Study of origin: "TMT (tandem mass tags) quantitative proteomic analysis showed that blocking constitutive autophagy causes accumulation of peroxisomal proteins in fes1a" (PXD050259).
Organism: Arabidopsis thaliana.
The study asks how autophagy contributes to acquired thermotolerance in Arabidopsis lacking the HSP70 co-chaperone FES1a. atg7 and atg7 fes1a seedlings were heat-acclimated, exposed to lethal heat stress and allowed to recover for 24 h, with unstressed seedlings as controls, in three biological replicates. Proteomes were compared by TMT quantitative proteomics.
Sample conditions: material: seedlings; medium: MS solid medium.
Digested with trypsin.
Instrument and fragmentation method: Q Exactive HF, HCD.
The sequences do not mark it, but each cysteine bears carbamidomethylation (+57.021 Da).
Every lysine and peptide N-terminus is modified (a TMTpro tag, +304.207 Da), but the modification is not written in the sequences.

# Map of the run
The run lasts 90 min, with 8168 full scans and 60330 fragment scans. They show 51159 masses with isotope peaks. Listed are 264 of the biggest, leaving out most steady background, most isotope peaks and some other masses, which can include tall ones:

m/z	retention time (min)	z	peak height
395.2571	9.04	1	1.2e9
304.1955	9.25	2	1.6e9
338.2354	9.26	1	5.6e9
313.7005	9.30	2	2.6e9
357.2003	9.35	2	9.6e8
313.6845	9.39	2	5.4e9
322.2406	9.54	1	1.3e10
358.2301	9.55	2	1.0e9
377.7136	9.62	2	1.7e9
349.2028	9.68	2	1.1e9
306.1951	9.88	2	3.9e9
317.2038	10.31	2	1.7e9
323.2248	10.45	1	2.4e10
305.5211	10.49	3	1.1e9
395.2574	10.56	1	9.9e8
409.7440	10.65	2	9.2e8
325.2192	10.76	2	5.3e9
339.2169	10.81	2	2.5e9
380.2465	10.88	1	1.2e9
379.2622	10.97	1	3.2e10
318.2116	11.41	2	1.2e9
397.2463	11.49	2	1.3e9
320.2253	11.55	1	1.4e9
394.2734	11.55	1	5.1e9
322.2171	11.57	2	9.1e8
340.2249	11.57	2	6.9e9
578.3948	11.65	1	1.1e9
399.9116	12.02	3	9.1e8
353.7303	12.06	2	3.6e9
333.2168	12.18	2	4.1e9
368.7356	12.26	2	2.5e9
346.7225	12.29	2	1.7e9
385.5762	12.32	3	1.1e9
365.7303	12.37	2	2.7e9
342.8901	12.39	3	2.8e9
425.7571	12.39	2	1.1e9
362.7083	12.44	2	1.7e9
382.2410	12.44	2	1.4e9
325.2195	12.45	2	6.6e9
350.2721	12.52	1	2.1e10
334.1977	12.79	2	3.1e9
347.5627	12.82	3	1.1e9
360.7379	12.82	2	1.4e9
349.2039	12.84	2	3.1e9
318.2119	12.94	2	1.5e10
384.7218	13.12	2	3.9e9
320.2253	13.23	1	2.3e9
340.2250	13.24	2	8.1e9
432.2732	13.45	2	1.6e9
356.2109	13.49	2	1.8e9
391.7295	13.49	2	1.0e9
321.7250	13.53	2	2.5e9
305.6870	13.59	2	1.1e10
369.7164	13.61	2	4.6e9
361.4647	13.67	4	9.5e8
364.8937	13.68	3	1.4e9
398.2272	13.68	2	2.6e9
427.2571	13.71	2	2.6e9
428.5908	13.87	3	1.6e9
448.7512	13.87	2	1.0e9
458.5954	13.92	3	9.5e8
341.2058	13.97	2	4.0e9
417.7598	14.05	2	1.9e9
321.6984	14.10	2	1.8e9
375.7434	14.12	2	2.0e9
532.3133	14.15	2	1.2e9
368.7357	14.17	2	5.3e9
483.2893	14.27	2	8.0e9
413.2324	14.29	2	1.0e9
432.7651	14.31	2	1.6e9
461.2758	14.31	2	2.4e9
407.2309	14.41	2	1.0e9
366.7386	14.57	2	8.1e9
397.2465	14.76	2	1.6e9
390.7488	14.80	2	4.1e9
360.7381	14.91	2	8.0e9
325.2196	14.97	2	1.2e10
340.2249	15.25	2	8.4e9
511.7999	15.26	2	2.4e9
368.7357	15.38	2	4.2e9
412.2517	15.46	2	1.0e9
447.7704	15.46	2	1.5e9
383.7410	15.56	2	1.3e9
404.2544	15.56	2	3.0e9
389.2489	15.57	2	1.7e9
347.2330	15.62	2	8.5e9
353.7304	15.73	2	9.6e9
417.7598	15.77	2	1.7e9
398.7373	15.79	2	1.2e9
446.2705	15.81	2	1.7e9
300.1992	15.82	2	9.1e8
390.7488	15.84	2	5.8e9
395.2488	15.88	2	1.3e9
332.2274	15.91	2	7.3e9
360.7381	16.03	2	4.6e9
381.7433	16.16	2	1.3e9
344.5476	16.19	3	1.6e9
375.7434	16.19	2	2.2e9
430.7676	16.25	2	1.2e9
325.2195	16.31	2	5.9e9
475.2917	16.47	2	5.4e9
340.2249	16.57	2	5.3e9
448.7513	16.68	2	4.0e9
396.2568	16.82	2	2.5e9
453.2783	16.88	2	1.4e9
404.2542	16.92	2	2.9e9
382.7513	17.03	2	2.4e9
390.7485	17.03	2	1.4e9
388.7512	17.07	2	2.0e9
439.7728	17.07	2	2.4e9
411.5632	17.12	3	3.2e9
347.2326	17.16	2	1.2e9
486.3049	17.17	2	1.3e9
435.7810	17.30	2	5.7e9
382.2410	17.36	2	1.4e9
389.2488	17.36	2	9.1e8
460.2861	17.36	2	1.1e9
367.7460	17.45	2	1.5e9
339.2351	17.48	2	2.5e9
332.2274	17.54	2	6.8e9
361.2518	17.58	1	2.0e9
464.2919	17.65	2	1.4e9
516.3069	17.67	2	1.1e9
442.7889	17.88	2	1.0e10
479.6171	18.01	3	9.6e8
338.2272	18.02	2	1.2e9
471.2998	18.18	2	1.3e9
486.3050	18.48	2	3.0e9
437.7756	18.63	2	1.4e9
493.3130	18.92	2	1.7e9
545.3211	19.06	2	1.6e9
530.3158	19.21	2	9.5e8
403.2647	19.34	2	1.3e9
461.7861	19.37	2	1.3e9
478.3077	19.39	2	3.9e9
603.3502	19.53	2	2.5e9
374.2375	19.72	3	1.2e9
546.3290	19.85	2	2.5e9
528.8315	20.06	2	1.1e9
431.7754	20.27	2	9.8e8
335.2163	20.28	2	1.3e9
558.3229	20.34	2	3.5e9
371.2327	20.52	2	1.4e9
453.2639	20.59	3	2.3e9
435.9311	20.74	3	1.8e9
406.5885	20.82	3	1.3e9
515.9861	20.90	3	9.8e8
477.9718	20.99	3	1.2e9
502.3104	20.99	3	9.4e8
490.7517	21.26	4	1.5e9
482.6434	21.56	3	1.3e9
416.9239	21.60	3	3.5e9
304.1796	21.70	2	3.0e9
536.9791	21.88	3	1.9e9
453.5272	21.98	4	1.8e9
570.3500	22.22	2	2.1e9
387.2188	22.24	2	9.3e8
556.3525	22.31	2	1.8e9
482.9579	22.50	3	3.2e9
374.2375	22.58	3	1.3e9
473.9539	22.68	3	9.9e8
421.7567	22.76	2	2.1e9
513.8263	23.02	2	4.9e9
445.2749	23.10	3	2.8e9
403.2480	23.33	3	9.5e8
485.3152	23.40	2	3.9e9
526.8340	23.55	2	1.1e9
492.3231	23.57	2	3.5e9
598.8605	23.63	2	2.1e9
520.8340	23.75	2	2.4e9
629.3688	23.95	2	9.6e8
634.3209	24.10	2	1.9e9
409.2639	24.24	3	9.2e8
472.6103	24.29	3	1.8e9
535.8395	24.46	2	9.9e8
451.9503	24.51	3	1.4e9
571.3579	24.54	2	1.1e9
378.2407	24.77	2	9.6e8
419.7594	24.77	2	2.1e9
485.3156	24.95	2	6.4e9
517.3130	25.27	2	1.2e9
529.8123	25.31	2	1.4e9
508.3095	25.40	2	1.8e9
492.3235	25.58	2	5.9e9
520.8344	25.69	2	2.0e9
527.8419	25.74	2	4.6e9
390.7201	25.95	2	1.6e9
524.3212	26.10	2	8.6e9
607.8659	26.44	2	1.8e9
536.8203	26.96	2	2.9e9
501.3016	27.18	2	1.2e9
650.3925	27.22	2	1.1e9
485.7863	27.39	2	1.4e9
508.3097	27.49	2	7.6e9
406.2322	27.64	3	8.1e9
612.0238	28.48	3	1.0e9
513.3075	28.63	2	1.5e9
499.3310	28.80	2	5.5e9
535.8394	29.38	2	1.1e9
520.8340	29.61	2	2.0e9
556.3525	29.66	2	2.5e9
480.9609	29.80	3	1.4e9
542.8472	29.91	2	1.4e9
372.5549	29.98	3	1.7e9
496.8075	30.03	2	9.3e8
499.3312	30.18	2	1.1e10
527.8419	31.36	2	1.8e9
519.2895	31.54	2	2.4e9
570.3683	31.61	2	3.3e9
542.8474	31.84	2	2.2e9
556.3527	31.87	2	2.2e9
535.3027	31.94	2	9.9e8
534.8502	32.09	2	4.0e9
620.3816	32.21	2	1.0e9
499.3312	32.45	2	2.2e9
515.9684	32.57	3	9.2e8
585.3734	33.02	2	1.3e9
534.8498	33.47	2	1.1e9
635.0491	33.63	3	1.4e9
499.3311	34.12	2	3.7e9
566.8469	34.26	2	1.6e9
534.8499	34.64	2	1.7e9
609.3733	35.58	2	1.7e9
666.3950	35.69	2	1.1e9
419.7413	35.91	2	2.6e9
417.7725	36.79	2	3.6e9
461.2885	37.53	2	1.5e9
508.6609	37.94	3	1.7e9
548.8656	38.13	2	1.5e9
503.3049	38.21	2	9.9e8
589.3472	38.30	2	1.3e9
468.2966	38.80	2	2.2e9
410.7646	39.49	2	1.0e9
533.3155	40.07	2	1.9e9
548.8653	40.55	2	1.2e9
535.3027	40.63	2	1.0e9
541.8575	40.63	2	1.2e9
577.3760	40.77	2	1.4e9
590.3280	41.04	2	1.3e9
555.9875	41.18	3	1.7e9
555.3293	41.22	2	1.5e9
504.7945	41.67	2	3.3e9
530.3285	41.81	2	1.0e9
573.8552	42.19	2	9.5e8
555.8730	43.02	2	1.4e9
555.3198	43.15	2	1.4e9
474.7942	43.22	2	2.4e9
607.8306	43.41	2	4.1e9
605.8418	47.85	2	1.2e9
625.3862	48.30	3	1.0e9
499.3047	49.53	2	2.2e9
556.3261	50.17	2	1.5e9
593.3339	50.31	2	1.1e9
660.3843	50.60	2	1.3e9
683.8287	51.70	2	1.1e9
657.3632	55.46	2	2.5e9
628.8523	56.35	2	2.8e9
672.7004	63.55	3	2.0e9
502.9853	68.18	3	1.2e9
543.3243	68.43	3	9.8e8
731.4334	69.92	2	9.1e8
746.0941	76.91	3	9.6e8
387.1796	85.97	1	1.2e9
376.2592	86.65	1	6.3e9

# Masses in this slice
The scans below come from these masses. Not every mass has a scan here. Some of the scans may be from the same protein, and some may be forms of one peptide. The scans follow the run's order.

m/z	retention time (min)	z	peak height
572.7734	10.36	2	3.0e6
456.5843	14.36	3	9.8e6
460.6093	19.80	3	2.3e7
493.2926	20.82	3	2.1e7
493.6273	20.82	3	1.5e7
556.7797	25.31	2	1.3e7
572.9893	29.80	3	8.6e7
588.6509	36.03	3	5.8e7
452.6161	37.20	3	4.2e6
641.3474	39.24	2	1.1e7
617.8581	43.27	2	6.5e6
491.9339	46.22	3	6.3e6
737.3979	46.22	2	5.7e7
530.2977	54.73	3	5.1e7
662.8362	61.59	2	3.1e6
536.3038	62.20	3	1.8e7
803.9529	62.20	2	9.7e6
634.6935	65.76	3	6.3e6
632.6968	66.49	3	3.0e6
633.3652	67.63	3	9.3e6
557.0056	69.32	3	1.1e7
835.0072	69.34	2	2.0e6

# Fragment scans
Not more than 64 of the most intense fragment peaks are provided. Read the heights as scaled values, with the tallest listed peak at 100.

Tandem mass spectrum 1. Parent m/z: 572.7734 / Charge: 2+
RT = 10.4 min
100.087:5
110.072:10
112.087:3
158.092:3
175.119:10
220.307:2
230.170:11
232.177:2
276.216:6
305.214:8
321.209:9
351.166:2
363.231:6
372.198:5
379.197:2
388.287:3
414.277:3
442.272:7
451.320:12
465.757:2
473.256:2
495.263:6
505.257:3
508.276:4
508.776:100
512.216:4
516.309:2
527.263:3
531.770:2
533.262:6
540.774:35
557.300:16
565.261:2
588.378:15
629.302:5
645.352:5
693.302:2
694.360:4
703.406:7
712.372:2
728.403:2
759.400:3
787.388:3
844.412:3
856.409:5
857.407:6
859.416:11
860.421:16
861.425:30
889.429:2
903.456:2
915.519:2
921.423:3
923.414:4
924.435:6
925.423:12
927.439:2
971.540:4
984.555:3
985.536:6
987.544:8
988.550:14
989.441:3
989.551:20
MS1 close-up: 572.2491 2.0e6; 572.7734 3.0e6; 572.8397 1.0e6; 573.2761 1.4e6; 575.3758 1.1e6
Ions assigned: 175.119 y1 +R; 693.302 y6; 158.092 y1-NH3; 372.198 y3-CH4SO; 629.302 y6-CH4SO; 516.309 b3-CH4SO; 645.352 b4-CH4SO; 759.400 b5-CH4SO; 540.774 precursor-CH4SO 2+; 112.087 immonium R-NH3; 305.214 whole tag
Suggested sequence: M[+15.9949]GAENM[+15.9949]R
Match confidence: probable
Other contenders: none
Source protein: Phospho-2-dehydro-3-deoxyheptonate aldolase 2, chloroplastic (DHS2, Q00218) (or a close relative)

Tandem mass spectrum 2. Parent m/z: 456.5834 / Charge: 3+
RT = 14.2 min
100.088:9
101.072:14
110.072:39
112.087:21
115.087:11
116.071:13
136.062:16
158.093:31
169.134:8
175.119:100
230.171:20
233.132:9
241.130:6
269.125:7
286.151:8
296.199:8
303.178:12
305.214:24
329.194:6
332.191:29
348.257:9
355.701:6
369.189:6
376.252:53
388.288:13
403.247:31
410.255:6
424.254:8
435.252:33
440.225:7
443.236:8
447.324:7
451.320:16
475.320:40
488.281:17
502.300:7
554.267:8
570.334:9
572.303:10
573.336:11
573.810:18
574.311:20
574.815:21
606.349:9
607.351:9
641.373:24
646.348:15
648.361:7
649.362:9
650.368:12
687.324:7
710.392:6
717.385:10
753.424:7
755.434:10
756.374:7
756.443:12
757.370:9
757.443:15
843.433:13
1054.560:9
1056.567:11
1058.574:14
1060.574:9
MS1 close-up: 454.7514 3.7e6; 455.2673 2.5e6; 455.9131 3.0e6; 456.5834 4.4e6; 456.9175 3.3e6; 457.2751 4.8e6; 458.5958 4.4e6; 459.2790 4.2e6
Ions assigned: 175.119 y1 +R; 332.191 b3 2+ +RSD; 424.254 b5 2+ +AI; 488.281 b6 2+ +Q; 158.093 y1-NH3; 329.194 y3-CH4SO; 570.334 y5-CH4SO; 641.373 y6-CH4SO; 843.433 y8-CH4SO; 646.348 b3-NH3; 717.385 b4-NH3; 435.252 precursor-CH4SO 3+; 101.072 immonium Q; 112.087 immonium R-NH3; 305.214 whole tag
Suggested sequence: RSDAIQAM[+15.9949]R
Match confidence: uncertain
Other contenders: none
Source protein: THO complex subunit 4C (ALY3, Q94EH8), if the peptide is right

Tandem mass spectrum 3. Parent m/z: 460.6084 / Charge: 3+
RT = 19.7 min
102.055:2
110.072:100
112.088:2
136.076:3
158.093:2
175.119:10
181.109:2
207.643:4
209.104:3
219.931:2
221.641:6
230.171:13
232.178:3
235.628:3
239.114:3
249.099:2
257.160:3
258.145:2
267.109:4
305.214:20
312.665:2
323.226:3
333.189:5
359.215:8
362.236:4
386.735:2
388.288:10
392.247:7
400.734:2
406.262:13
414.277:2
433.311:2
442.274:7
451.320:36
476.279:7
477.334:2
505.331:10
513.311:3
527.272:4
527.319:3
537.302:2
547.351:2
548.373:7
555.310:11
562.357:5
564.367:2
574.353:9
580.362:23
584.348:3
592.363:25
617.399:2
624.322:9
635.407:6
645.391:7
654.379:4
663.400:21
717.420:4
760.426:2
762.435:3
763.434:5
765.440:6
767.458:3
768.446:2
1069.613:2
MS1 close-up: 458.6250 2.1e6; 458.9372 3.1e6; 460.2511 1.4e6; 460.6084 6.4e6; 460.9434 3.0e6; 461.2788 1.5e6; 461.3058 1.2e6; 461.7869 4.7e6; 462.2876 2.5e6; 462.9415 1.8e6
Ions assigned: 451.320 y1 +K; 580.362 y2 +E; 717.420 y3 +H; 359.215 y3 2+; 406.262 b1 +T; 505.331 b2 +V; 592.363 b3 +S; 663.400 b4 +A; 400.734 b5 2+ +H; 433.311 y1-H2O; 562.357 y2-H2O; 574.353 b3-H2O; 645.391 b4-H2O; 477.334 a2; 564.367 a3; 635.407 a4; 181.109 int AH-CO; 209.104 int AH; 239.114 int HE-CO; 249.099 int HE-H2O; 258.145 int VSA; 267.109 int HE; 102.055 immonium E; 110.072 immonium H; 305.214 whole tag
Suggested sequence: TVSAHEK
Match confidence: secure
Other contenders: none
Source protein: hypothetical protein (AT9943_LOCUS21765, A0A7G2FJE9)

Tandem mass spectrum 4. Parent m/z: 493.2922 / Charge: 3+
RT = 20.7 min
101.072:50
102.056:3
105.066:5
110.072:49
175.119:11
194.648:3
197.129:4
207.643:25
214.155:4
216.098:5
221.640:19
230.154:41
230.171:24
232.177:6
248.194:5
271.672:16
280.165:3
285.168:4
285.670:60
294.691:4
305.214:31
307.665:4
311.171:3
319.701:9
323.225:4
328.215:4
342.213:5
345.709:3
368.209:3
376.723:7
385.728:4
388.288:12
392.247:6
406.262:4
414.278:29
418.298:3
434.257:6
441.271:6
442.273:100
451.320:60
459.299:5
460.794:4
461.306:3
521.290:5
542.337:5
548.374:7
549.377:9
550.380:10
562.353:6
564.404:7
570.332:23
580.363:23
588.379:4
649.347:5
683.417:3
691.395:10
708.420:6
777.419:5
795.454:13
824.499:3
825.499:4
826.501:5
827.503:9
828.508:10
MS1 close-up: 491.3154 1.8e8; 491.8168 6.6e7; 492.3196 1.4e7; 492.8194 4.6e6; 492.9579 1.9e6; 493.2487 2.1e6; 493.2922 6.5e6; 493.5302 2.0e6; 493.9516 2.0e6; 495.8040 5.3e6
Ions assigned: 451.320 y1 +K; 580.363 y2 +E; 708.420 y3 +Q; 795.454 y4 +S; 442.273 b1 +H; 221.640 b1 2+; 570.332 b2 +Q; 285.670 b2 2+; 683.417 b3 +L; 342.213 b3 2+; 385.728 b4 2+ +S; 562.353 y2-H2O; 691.395 y3-NH3; 345.709 y3-H2O 2+; 376.723 b4-H2O 2+; 414.278 a1; 542.337 a2; 216.098 int SQ; 101.072 immonium Q; 102.056 immonium E; 110.072 immonium H; 305.214 whole tag
Suggested sequence: HQLSQEK
Match confidence: favoured
Other contenders: HQISQEK [outside chance]
Source protein: hypothetical protein (AT9943_LOCUS21765, A0A7G2FJE9)

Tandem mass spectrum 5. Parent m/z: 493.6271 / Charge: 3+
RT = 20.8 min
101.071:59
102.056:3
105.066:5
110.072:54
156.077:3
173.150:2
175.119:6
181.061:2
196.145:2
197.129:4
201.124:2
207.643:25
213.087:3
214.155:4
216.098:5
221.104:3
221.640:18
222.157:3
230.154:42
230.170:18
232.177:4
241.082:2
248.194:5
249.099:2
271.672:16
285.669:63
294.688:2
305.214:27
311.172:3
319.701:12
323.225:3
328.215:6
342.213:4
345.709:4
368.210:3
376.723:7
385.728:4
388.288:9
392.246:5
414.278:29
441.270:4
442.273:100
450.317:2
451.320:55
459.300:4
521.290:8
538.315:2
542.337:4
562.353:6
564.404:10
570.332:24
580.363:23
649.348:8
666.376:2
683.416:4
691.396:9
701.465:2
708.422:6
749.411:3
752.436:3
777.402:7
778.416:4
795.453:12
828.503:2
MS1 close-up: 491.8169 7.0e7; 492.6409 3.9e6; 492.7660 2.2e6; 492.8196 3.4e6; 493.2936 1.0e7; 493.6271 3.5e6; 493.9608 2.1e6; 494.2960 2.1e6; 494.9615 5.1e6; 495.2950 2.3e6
Ions assigned: 451.320 y1 +K; 580.363 y2 +E; 708.422 y3 +Q; 795.453 y4 +S; 442.273 b1 +H; 221.640 b1 2+; 570.332 b2 +Q; 285.669 b2 2+; 683.416 b3 +L; 342.213 b3 2+; 385.728 b4 2+ +S; 562.353 y2-H2O; 691.396 y3-NH3; 345.709 y3-H2O 2+; 752.436 b4-H2O; 376.723 b4-H2O 2+; 414.278 a1; 542.337 a2; 201.124 int LS; 216.098 int SQ; 101.071 immonium Q; 102.056 immonium E; 110.072 immonium H; 305.214 whole tag
Suggested sequence: HQLSQEK with an M+1 precursor
Match confidence: probable
Other contenders: HQISQEK with an M+1 precursor [outside chance]
Source protein: hypothetical protein (AT9943_LOCUS21765, A0A7G2FJE9)

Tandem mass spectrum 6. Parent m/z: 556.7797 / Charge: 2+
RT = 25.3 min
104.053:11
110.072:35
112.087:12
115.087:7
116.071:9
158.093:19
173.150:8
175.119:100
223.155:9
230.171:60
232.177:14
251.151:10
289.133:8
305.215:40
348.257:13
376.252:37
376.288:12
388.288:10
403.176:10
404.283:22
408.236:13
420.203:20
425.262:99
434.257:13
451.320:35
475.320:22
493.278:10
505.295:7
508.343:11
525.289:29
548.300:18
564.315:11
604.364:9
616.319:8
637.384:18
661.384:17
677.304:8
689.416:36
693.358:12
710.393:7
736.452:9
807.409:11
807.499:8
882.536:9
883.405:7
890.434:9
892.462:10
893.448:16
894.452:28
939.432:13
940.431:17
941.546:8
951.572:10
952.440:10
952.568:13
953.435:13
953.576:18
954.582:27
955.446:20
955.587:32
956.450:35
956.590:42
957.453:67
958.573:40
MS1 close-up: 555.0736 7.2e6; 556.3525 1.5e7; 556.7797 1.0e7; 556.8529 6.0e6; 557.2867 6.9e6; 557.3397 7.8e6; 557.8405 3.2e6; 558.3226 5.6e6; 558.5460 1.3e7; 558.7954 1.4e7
Ions assigned: 175.119 y1 +R; 420.203 y3 +NM; 677.304 y6 +GAE; 493.278 b2 +MG; 564.315 b3 +A; 693.358 b4 +E; 158.093 y1-NH3; 289.133 y2-NH3; 403.176 y3-NH3; 104.053 immonium M; 112.087 immonium R-NH3; 305.215 whole tag
Suggested sequence: MGAENMR
Match confidence: secure
Other contenders: none
Source protein: Phospho-2-dehydro-3-deoxyheptonate aldolase 2, chloroplastic (DHS2, Q00218) (or a close relative)

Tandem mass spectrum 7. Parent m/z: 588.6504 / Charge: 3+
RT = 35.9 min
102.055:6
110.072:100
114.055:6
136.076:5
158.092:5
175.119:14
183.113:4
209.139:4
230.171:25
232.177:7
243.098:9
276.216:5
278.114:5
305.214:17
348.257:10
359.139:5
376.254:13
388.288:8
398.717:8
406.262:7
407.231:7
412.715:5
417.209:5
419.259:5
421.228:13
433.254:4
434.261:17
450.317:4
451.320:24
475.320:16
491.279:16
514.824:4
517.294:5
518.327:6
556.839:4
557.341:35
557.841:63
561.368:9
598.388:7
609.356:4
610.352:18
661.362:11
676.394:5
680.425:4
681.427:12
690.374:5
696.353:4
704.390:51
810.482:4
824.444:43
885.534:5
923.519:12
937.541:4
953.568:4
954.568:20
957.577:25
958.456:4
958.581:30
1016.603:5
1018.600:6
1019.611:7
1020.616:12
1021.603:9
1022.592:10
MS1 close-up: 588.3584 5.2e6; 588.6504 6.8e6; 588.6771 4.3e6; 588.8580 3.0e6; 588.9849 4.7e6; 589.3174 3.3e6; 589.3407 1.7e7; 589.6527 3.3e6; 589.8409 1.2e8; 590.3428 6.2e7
Ions assigned: 175.119 y1 +R; 661.362 y6; 412.715 y7 2+ +Y; 491.279 b2 +GE; 704.390 b4 +VN; 421.228 b5 2+ +H; 158.092 y1-NH3; 417.209 y4-NH3; 676.394 a4; 102.055 immonium E; 110.072 immonium H; 136.076 immonium Y; 305.214 whole tag
Suggested sequence: GEVNHVYNIGTTR
Match confidence: secure
Other contenders: none
Source protein: Trifunctional UDP-glucose 4,6-dehydratase/UDP-4-keto-6-deoxy-D-glucose 3,5-epimerase/UDP-4-keto-L-rhamnose-reductase RHM3 (RHM3, Q9LH76)

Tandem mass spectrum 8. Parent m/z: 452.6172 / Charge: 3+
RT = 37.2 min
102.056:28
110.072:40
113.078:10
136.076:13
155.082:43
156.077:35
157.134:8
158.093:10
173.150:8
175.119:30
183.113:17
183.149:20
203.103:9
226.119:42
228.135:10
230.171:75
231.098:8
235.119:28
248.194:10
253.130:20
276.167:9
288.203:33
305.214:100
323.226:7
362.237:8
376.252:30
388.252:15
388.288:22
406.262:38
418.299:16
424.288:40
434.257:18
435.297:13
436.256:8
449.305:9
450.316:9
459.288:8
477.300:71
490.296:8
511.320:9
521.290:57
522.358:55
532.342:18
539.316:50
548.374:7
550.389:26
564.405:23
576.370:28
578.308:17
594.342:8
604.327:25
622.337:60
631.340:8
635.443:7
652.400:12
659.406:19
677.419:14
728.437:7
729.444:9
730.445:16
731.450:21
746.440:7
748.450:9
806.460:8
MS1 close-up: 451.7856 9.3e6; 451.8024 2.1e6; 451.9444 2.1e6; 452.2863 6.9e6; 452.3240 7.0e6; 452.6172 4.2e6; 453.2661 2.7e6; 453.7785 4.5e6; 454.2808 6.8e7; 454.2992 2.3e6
Ions assigned: 550.389 y2 +VK; 406.262 b1 +T; 477.300 b2 +A; 576.370 b3 +V; 677.419 b4 +T; 806.460 b5 +E; 459.288 b2-H2O; 659.406 b4-H2O; 449.305 a2; 548.374 a3; 102.056 immonium E; 305.214 whole tag
Suggested sequence: TAVTEVK
Match confidence: favoured
Other contenders: none
Source protein: hypothetical protein (AT9943_LOCUS21765, A0A7G2FJE9), if the peptide is right

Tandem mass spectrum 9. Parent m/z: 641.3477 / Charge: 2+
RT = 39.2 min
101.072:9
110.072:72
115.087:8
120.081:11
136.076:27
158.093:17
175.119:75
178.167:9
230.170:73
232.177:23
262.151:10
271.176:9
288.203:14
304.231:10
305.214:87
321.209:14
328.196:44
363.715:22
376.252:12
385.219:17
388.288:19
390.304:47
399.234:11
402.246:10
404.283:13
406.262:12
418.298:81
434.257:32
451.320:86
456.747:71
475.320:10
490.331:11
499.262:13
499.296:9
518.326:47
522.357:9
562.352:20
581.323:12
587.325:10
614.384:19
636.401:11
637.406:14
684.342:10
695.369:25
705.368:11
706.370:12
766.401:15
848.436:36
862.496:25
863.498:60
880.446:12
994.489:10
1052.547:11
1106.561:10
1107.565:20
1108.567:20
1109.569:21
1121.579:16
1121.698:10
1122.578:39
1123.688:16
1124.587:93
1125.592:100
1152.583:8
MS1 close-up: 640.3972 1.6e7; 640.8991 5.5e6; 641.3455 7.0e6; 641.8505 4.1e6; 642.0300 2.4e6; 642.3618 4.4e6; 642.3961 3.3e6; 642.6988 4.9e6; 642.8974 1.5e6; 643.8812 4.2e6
Ions assigned: 175.119 y1 +R; 288.203 y2 +I; 402.246 y3 +N; 587.325 y5 +AN; 848.436 y7 +FN; 434.257 b1 +E; 581.323 b2 +F; 695.369 b3 +N; 766.401 b4 +A; 880.446 b5 +N; 994.489 b6 +N; 1107.565 b7 +I; 158.093 y1-NH3; 271.176 y2-NH3; 385.219 y3-NH3; 499.262 y4-NH3; 684.342 y6-NH3; 406.262 a1; 120.081 immonium F; 305.214 whole tag; 1108.567 b7 isotope; 1109.569 b7 2nd isotope
Suggested sequence: EFNANNIR
Match confidence: secure
Other contenders: none
Source protein: Phospho-2-dehydro-3-deoxyheptonate aldolase 2, chloroplastic (DHS2, Q00218)

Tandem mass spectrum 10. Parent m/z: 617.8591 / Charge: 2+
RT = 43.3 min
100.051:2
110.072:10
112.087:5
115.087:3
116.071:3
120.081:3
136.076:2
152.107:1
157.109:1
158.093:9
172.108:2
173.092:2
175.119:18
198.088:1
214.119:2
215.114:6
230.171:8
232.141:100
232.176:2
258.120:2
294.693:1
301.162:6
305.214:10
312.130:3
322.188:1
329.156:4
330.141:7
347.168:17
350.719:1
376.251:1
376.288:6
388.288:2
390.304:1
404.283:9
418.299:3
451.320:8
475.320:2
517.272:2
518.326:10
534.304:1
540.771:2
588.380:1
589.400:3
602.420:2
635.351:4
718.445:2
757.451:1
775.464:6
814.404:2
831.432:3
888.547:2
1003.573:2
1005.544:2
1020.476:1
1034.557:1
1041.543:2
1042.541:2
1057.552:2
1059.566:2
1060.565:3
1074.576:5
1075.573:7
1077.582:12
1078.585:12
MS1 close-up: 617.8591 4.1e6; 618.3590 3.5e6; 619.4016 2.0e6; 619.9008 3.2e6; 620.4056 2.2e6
Ions assigned: 175.119 y1 +R; 232.141 y2 +G; 347.168 y3 +N[+0.9840]; 517.272 y5 +GL; 831.432 y8 +NVT; 404.283 b1 +V; 518.326 b2 +N; 718.445 b4 +VT; 775.464 b5 +G; 888.547 b6 +L; 1003.573 b7 +N[+0.9840]; 157.109 y1-H2O; 158.093 y1-NH3; 215.114 y2-NH3; 329.156 y3-H2O; 330.141 y3-NH3; 814.404 y8-NH3; 757.451 b5-H2O; 376.288 a1; 589.400 a3; 214.119 int NV; 112.087 immonium R-NH3; 305.214 whole tag
Suggested sequence: VNVTGLN[+0.9840]GR
Match confidence: secure
Other contenders: none
Source protein: THO complex subunit 4C (ALY3, Q94EH8) (or a close relative)

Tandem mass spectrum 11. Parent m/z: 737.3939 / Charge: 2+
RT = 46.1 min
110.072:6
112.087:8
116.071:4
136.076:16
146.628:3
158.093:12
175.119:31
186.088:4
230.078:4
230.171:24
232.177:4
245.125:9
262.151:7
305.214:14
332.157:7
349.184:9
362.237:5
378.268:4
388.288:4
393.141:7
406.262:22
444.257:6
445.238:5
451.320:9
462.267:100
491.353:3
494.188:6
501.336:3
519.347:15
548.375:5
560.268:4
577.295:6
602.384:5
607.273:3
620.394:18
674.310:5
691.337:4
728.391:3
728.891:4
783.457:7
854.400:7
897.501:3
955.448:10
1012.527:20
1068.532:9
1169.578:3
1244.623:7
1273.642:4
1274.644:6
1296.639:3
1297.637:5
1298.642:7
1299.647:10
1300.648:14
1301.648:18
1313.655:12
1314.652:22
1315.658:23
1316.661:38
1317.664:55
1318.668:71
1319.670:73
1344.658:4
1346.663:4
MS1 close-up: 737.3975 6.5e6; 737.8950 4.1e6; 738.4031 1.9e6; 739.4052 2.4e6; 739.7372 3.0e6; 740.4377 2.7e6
Ions assigned: 175.119 y1 +R; 262.151 y2 +S; 349.184 y3 +S; 462.267 y4 +L; 577.295 y5 +D; 691.337 y6 +N; 854.400 y7 +Y; 955.448 y8 +T; 1068.532 y9 +I; 406.262 b1 +T; 519.347 b2 +I; 620.394 b3 +T; 783.457 b4 +Y; 897.501 b5 +N; 1012.527 b6 +D; 158.093 y1-NH3; 245.125 y2-NH3; 332.157 y3-NH3; 444.257 y4-H2O; 445.238 y4-NH3; 560.268 y5-NH3; 674.310 y6-NH3; 501.336 b2-H2O; 602.384 b3-H2O; 378.268 a1; 491.353 a2; 728.391 precursor-H2O 2+; 728.891 precursor-NH3 2+; 230.078 int ND; 393.141 int YND; 494.188 int TYND; 112.087 immonium R-NH3; 136.076 immonium Y; 305.214 whole tag
Suggested sequence: TITYNDLSSR
Match confidence: secure
Other contenders: none
Source protein: Phospho-2-dehydro-3-deoxyheptonate aldolase 2, chloroplastic (DHS2, Q00218)

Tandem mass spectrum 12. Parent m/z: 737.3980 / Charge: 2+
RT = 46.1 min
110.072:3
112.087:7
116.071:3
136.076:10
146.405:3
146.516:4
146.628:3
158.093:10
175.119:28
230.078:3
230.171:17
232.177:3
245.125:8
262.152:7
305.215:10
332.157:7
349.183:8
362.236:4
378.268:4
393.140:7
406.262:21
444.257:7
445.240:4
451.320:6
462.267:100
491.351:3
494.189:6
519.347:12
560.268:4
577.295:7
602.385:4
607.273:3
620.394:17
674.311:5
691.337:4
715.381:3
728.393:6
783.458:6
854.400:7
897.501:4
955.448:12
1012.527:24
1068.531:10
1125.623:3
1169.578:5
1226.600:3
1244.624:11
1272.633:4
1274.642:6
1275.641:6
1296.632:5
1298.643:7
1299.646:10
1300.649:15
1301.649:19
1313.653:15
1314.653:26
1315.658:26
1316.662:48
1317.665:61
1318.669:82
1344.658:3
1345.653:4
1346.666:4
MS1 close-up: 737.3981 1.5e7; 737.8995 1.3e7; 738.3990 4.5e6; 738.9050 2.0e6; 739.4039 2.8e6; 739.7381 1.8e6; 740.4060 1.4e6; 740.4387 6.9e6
The same precursor as scan 11 and at about the same time. Recurring here: that scan's y2, y3, y4, y5, y6, y7, y8 and y9.
Ions assigned: 175.119 y1 +R; 262.152 y2 +S; 349.183 y3 +S; 462.267 y4 +L; 577.295 y5 +D; 691.337 y6 +N; 854.400 y7 +Y; 955.448 y8 +T; 1068.531 y9 +I; 406.262 b1 +T; 519.347 b2 +I; 620.394 b3 +T; 783.458 b4 +Y; 897.501 b5 +N; 1012.527 b6 +D; 158.093 y1-NH3; 245.125 y2-NH3; 332.157 y3-NH3; 444.257 y4-H2O; 445.240 y4-NH3; 560.268 y5-NH3; 674.311 y6-NH3; 602.385 b3-H2O; 378.268 a1; 491.351 a2; 728.393 precursor-H2O 2+; 230.078 int ND; 393.140 int YND; 494.189 int TYND; 112.087 immonium R-NH3; 136.076 immonium Y; 305.215 whole tag
Suggested sequence: TITYNDLSSR
Match confidence: secure
Other contenders: none
Source protein: Phospho-2-dehydro-3-deoxyheptonate aldolase 2, chloroplastic (DHS2, Q00218)

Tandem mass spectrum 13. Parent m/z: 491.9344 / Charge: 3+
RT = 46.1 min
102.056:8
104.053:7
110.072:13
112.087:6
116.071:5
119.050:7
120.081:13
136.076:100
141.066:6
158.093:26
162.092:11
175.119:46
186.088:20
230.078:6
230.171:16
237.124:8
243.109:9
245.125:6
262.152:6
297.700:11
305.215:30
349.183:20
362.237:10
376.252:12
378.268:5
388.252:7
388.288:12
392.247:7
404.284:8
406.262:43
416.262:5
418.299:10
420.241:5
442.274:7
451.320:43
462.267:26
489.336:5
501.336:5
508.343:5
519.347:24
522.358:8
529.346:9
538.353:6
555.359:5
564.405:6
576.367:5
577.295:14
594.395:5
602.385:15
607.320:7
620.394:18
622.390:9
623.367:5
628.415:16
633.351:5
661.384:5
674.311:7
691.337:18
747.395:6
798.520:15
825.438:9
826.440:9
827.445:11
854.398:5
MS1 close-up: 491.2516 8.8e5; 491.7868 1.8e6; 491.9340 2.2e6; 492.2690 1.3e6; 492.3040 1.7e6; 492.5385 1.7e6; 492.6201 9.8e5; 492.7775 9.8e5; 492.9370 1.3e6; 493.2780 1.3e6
Same neutral mass as scan 12, in a different charge state and at about the same time. Shared peaks include that scan's b3, y1, y2, y3, y4, y5, y6 and y7.
Ions assigned: 175.119 y1 +R; 262.152 y2 +S; 349.183 y3 +S; 462.267 y4 +L; 577.295 y5 +D; 691.337 y6 +N; 854.398 y7 +Y; 406.262 b1 +T; 519.347 b2 +I; 620.394 b3 +T; 158.093 y1-NH3; 245.125 y2-NH3; 674.311 y6-NH3; 501.336 b2-H2O; 602.385 b3-H2O; 378.268 a1; 230.078 int ND; 112.087 immonium R-NH3; 136.076 immonium Y; 305.215 whole tag
Suggested sequence: TITYNDLSSR
Match confidence: secure
Other contenders: none
Source protein: Phospho-2-dehydro-3-deoxyheptonate aldolase 2, chloroplastic (DHS2, Q00218)

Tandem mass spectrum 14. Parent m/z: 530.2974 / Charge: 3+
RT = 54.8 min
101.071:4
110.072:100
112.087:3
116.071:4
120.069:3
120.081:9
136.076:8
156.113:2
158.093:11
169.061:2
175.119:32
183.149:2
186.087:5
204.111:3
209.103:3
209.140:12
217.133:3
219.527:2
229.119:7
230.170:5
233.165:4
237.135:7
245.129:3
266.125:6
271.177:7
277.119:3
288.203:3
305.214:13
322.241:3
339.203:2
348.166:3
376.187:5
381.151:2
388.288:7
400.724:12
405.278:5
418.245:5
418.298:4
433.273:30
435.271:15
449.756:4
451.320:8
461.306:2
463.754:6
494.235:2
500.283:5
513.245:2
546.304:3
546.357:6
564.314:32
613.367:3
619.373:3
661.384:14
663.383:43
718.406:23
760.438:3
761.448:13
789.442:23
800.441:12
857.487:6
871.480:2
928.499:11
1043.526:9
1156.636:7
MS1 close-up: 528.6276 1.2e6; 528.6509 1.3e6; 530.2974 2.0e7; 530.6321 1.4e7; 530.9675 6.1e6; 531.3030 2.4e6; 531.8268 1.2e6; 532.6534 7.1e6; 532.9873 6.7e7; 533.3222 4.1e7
Ions assigned: 175.119 y1 +R; 288.203 y2 +L; 435.271 y3 +F; 564.314 y4 +E; 663.383 y5 +V; 800.441 y6 +H; 400.724 y6 2+; 871.480 y7 +A; 928.499 y8 +G; 1043.526 y9 +D; 433.273 b1 +Q; 546.357 b2 +L; 661.384 b3 +D; 718.406 b4 +G; 789.442 b5 +A; 463.754 b6 2+ +H; 158.093 y1-NH3; 271.177 y2-NH3; 418.245 y3-NH3; 546.304 y4-H2O; 405.278 a1; 761.448 a5; 209.103 int AH; 209.140 int HV-CO; 229.119 int LD; 237.135 int HV; 266.125 int GAH; 277.119 int EF; 376.187 int VEF; 381.151 int DGAH; 513.245 int HVEF; 101.071 immonium Q; 110.072 immonium H; 112.087 immonium R-NH3; 120.081 immonium F; 305.214 whole tag
Suggested sequence: QLDGAHVEFLR
Match confidence: secure
Other contenders: none
Source protein: Phospho-2-dehydro-3-deoxyheptonate aldolase 2, chloroplastic (DHS2, Q00218) (or a close relative)

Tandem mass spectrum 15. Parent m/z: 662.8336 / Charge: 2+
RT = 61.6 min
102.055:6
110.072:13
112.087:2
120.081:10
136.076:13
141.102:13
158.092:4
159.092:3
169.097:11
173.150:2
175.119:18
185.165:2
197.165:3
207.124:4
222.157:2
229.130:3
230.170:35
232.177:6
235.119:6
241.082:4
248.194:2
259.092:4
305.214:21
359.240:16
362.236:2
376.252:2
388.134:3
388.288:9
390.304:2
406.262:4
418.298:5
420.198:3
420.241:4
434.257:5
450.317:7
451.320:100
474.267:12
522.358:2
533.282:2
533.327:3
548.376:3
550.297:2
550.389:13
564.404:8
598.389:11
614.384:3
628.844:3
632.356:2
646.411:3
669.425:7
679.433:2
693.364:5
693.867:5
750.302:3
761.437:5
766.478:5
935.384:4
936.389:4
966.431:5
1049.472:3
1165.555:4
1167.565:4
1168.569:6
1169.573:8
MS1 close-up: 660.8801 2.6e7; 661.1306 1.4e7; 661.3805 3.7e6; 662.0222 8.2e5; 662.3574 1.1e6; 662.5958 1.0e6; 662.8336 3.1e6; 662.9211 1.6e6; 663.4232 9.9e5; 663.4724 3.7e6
Ions assigned: 175.119 y1 +R; 359.240 y3 +LA; 474.267 y4 +D; 362.236 b1 +G; 550.297 b3 +MG; 966.431 b6 +WDD; 158.092 y1-NH3; 229.130 y2-NH3; 112.087 immonium R-NH3; 159.092 immonium W; 305.214 whole tag
Suggested sequence: GMGWDDLAR
Match confidence: probable
Other contenders: none
Source protein: hypothetical protein (AT9943_LOCUS21765, A0A7G2FJE9)

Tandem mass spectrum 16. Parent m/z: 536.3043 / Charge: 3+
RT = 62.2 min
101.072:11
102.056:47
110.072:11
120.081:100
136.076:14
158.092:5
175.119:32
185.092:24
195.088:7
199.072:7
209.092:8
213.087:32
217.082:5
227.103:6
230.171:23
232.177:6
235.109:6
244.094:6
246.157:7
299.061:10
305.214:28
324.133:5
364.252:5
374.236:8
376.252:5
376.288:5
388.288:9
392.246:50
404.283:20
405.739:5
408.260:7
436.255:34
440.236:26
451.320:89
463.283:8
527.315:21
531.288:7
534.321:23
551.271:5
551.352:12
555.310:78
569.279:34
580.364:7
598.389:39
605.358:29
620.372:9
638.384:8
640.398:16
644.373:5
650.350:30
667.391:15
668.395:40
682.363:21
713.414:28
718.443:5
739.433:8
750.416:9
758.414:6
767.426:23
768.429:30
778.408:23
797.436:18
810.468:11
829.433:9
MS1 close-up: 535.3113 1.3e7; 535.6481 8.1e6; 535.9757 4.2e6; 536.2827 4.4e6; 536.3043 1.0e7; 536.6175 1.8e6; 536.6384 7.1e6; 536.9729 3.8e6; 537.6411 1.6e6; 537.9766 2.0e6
Ions assigned: 451.320 y1 +K; 598.389 y2 +F; 713.414 y3 +D; 810.468 y4 +P; 405.739 y4 2+; 392.246 b1 +S; 555.310 b2 +Y; 668.395 b3 +I; 797.436 b4 +E; 364.252 a1; 527.315 a2; 640.398 a3; 185.092 int PD-CO; 209.092 int EP-H2O; 213.087 int PD; 227.103 int EP; 102.056 immonium E; 120.081 immonium F; 136.076 immonium Y; 305.214 whole tag
Suggested sequence: SYIEPDFK
Match confidence: secure
Other contenders: none
Source protein: Trifunctional UDP-glucose 4,6-dehydratase/UDP-4-keto-6-deoxy-D-glucose 3,5-epimerase/UDP-4-keto-L-rhamnose-reductase RHM3 (RHM3, Q9LH76)
Apparently also in the isolation window: MVDQFIEGHAR (3+), giving 175.119 y1; 246.157 y2; 440.236 y4; 569.279 y5; 650.350 b3; 682.363 y6; 778.408 b4; 829.433 y7

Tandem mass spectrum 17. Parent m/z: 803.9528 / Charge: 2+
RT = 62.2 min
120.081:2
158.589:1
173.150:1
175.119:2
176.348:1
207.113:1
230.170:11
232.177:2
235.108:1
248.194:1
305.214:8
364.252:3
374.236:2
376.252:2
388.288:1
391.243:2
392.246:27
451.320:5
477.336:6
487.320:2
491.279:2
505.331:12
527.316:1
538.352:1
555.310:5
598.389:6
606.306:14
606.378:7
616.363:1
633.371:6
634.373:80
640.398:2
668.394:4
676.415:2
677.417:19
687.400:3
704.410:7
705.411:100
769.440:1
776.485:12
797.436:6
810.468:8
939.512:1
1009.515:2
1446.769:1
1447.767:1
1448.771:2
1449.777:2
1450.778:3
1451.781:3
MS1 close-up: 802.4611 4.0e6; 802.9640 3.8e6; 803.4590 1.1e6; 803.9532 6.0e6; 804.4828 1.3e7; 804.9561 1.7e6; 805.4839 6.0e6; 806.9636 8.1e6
The same neutral mass as scan 16, at another charge and at about the same time. Recurring here: that scan's b1, b2, b3, b4, y1, y2 and y4.
Ions assigned: 451.320 y1 +K; 598.389 y2 +F; 810.468 y4 +PD; 939.512 y5 +E; 392.246 b1 +S; 555.310 b2 +Y; 668.394 b3 +I; 797.436 b4 +E; 1009.515 b6 +PD; 364.252 a1; 527.316 a2; 640.398 a3; 769.440 a4; 120.081 immonium F; 305.214 whole tag
Suggested sequence: SYIEPDFK
Match confidence: secure
Other contenders: none
Source protein: Trifunctional UDP-glucose 4,6-dehydratase/UDP-4-keto-6-deoxy-D-glucose 3,5-epimerase/UDP-4-keto-L-rhamnose-reductase RHM3 (RHM3, Q9LH76)

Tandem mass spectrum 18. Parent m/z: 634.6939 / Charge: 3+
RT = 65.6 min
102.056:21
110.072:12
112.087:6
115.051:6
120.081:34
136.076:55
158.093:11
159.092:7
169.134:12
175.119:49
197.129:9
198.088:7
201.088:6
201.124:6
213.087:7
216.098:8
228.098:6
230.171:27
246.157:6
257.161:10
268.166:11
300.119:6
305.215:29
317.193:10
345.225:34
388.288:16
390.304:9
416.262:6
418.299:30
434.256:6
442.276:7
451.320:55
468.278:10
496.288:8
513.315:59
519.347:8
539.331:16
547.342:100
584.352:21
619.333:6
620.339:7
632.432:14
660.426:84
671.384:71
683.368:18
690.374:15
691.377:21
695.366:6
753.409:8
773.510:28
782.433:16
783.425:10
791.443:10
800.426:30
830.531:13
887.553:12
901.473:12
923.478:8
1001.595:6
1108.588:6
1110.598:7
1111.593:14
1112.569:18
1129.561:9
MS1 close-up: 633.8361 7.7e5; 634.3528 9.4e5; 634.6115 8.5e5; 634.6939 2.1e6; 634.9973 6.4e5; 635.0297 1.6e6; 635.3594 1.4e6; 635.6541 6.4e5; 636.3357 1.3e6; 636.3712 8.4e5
Ions assigned: 175.119 y1 +R; 246.157 y2 +A; 317.193 y3 +A; 416.262 y4 +V; 513.315 y5 +P; 257.161 y5 2+; 584.352 y6 +A; 671.384 y7 +S; 800.426 y8 +E; 901.473 y9 +T; 1129.561 y12 +GGN; 418.299 b1 +L; 547.342 b2 +E; 660.426 b3 +I; 773.510 b4 +L; 830.531 b5 +G; 887.553 b6 +G; 1001.595 b7 +N; 158.093 y1-NH3; 496.288 y5-NH3; 390.304 a1; 519.347 a2; 632.432 a3; 115.051 int GG; 169.134 int PV-CO; 197.129 int PV; 198.088 int NT-H2O; 216.098 int NT; 268.166 int APV; 102.056 immonium E; 112.087 immonium R-NH3; 305.215 whole tag
Suggested sequence: LEILGGNTESAPVAAR
Match confidence: secure
Other contenders: none
Source protein: THO complex subunit 4C (ALY3, Q94EH8)

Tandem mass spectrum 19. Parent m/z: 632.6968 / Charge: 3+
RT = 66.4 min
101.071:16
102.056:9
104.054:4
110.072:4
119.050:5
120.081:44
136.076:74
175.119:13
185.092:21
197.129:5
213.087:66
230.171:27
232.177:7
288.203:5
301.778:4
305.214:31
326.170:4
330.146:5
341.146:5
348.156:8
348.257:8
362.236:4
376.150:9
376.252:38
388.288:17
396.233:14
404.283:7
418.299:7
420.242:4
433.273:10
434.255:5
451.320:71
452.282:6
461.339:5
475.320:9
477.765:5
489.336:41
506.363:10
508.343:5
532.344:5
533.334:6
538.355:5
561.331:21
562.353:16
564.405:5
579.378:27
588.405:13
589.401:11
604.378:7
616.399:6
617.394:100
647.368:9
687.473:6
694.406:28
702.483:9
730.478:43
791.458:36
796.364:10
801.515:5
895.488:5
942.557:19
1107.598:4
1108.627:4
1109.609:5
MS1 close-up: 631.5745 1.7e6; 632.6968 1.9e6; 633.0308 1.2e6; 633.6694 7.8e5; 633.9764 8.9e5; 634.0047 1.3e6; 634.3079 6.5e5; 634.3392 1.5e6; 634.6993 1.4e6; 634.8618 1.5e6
Ions assigned: 451.320 y1 +K; 579.378 y2 +Q; 694.406 y3 +D; 791.458 y4 +P; 396.233 y4 2+; 477.765 y5 2+ +Y; 376.252 b1 +A; 489.336 b2 +L; 617.394 b3 +Q; 730.478 b4 +L; 942.557 b6 +PD; 562.353 y2-NH3; 348.257 a1; 461.339 a2; 589.401 a3; 702.483 a4; 185.092 int PD-CO; 213.087 int PD; 326.170 int LPD; 341.146 int PDQ; 376.150 int PDY; 101.071 immonium Q; 136.076 immonium Y; 305.214 whole tag
Suggested sequence: ALQLPDYPDQK
Match confidence: secure
Other contenders: none
Source protein: Phospho-2-dehydro-3-deoxyheptonate aldolase 2, chloroplastic (DHS2, Q00218)

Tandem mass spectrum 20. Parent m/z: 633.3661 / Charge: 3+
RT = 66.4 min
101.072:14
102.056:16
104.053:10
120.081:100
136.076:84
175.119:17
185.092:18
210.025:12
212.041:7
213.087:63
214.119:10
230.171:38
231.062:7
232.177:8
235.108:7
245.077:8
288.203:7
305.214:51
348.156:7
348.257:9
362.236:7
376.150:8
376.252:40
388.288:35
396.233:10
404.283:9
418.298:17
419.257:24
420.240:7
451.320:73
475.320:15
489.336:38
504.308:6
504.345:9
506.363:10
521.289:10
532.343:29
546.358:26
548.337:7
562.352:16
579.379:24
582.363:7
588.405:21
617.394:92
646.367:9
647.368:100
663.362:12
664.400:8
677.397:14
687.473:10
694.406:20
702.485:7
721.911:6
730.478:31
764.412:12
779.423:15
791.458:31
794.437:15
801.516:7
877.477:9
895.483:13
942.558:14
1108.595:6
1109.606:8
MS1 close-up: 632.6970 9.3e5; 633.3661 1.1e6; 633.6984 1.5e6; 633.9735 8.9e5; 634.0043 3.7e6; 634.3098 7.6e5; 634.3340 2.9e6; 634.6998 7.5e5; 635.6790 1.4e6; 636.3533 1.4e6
Ions assigned: 451.320 y1 +K; 579.379 y2 +Q; 694.406 y3 +D; 791.458 y4 +P; 396.233 y4 2+; 376.252 b1 +A; 489.336 b2 +L; 617.394 b3 +Q; 730.478 b4 +L; 942.558 b6 +PD; 562.352 y2-NH3; 348.257 a1; 702.485 a4; 376.150 int PDY; 101.072 immonium Q; 136.076 immonium Y; 305.214 whole tag
Suggested sequence: ALQLPDYPDQK with an M+2 precursor
Match confidence: secure
Other contenders: none
Source protein: Phospho-2-dehydro-3-deoxyheptonate aldolase 2, chloroplastic (DHS2, Q00218)

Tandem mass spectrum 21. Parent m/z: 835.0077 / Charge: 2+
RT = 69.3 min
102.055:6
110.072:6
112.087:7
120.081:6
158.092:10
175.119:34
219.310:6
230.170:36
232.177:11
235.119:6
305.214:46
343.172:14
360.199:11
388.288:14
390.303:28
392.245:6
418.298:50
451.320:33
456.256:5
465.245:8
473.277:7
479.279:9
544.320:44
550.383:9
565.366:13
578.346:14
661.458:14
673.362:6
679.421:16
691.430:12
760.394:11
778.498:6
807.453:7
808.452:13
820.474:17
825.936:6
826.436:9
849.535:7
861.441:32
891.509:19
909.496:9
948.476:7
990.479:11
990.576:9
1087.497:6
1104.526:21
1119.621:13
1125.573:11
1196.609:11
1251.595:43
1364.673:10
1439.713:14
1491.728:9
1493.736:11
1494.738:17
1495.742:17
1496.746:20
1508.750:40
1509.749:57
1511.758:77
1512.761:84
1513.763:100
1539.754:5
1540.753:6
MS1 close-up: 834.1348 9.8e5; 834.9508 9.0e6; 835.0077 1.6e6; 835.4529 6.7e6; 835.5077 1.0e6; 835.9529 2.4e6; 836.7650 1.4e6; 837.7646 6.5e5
Ions assigned: 451.320 y1 +K; 550.383 y2 +V; 778.498 y4 +VE; 849.535 y5 +A; 392.245 b1 +S; 479.279 b2 +S; 578.346 b3 +V; 691.430 b4 +L; 820.474 b5 +E; 891.509 b6 +A; 990.576 b7 +V; 1119.621 b8 +E; 102.055 immonium E; 305.214 whole tag
Suggested sequence: SSVLEAVEVK
Match confidence: probable
Other contenders: none
Source protein: Bifunctional nuclease 2 (BBD2, Q93VH2)
Apparently also in the isolation window: LFNETSEALGGAR (2+), giving 175.119 y1; 360.199 y4; 544.320 y6; 565.366 b2; 673.362 y7; 760.394 y8; 808.452 b4; 861.441 y9; 909.496 b5; 990.479 y10; 1104.526 y11; 1125.573 b7; 1196.609 b8; 1251.595 y12

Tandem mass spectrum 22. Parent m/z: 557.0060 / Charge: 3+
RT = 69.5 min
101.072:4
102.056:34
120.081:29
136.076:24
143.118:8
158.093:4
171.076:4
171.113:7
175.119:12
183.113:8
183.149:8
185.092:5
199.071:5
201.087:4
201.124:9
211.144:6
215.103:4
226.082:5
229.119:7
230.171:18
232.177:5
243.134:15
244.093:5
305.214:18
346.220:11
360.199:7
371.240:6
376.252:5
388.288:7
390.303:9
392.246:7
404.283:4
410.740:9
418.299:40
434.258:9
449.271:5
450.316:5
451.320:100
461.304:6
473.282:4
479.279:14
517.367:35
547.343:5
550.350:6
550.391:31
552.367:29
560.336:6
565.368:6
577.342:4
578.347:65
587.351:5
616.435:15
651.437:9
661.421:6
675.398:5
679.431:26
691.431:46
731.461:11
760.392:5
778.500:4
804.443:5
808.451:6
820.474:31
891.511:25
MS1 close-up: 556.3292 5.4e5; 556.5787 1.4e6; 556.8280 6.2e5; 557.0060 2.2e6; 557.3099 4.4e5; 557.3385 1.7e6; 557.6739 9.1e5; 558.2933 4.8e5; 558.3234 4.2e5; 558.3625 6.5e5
The same neutral mass as scan 21, at another charge and at about the same time. The peaks in common include that scan's b2, b3, b4, b5, b6, y1, y2 and y4.
Ions assigned: 451.320 y1 +K; 550.391 y2 +V; 679.431 y3 +E; 778.500 y4 +V; 392.246 b1 +S; 479.279 b2 +S; 578.347 b3 +V; 691.431 b4 +L; 820.474 b5 +E; 891.511 b6 +A; 661.421 y3-H2O; 587.351 y8-NH3 2+; 560.336 b3-H2O; 550.350 a3; 143.118 int AV-CO; 171.113 int AV; 201.087 int EA; 201.124 int VE-CO; 229.119 int VE; 243.134 int LE; 102.056 immonium E; 305.214 whole tag
Suggested sequence: SSVLEAVEVK
Match confidence: secure
Other contenders: none
Source protein: Bifunctional nuclease 2 (BBD2, Q93VH2)

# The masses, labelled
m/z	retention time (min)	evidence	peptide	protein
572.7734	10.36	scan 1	M[+15.9949]GAENM[+15.9949]R	DHS2 (or a close relative)
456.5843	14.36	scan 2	RSDAIQAM[+15.9949]R (only a guess)	ALY3, if the peptide is right
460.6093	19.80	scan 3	TVSAHEK	hypothetical protein (A0A7G2FJE9)
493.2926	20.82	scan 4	HQLSQEK (I or L uncertain)	hypothetical protein (A0A7G2FJE9)
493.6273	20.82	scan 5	HQLSQEK with an M+1 precursor	hypothetical protein (A0A7G2FJE9)
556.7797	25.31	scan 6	MGAENMR	DHS2 (or a close relative)
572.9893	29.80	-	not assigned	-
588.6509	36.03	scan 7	GEVNHVYNIGTTR	RHM3
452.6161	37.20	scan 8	TAVTEVK (uncertain)	hypothetical protein (A0A7G2FJE9), if the peptide is right
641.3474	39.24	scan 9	EFNANNIR	DHS2
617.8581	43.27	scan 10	VNVTGLN[+0.9840]GR	ALY3 (or a close relative)
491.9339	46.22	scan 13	TITYNDLSSR	DHS2
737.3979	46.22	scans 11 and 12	TITYNDLSSR	DHS2
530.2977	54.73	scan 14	QLDGAHVEFLR	DHS2 (or a close relative)
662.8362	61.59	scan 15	GMGWDDLAR	hypothetical protein (A0A7G2FJE9)
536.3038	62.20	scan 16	SYIEPDFK	RHM3
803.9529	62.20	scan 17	SYIEPDFK	RHM3
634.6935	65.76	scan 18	LEILGGNTESAPVAAR	ALY3
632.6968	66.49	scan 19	ALQLPDYPDQK	DHS2
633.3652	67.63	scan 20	ALQLPDYPDQK with an M+2 precursor	DHS2
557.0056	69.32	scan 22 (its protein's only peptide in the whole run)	SSVLEAVEVK	BBD2 (rests on one peptide)
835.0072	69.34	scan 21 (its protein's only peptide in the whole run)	SSVLEAVEVK	BBD2 (rests on one peptide)

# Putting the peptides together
- Scans 1, 6, 9, 11, 12, 13, 14, 19 and 20: 5 peptides of Phospho-2-dehydro-3-deoxyheptonate aldolase 2, chloroplastic (DHS2, Q00218). These scans cover residues 62-72, 122-129, 318-328, 369-375 and 457-466 of its 507 residues. 2 of the peptides could also come from a close relative.
- Scans 3, 4, 5 and 15: 3 peptides of hypothetical protein (AT9943_LOCUS21765, A0A7G2FJE9). These scans cover residues 401-409, 487-493 and 504-510 of its 1366 residues. Scan 8 may belong here too.
- Scans 7, 16 and 17: 2 peptides of Trifunctional UDP-glucose 4,6-dehydratase/UDP-4-keto-6-deoxy-D-glucose 3,5-epimerase/UDP-4-keto-L-rhamnose-reductase RHM3 (RHM3, Q9LH76). These scans cover residues 242-254 and 605-612 of its 664 residues.
- Scans 10 and 18: 2 peptides of THO complex subunit 4C (ALY3, Q94EH8). These scans cover residues 179-203 of its 295 residues. 1 of the peptides could also come from a close relative. Scan 2 may belong here too.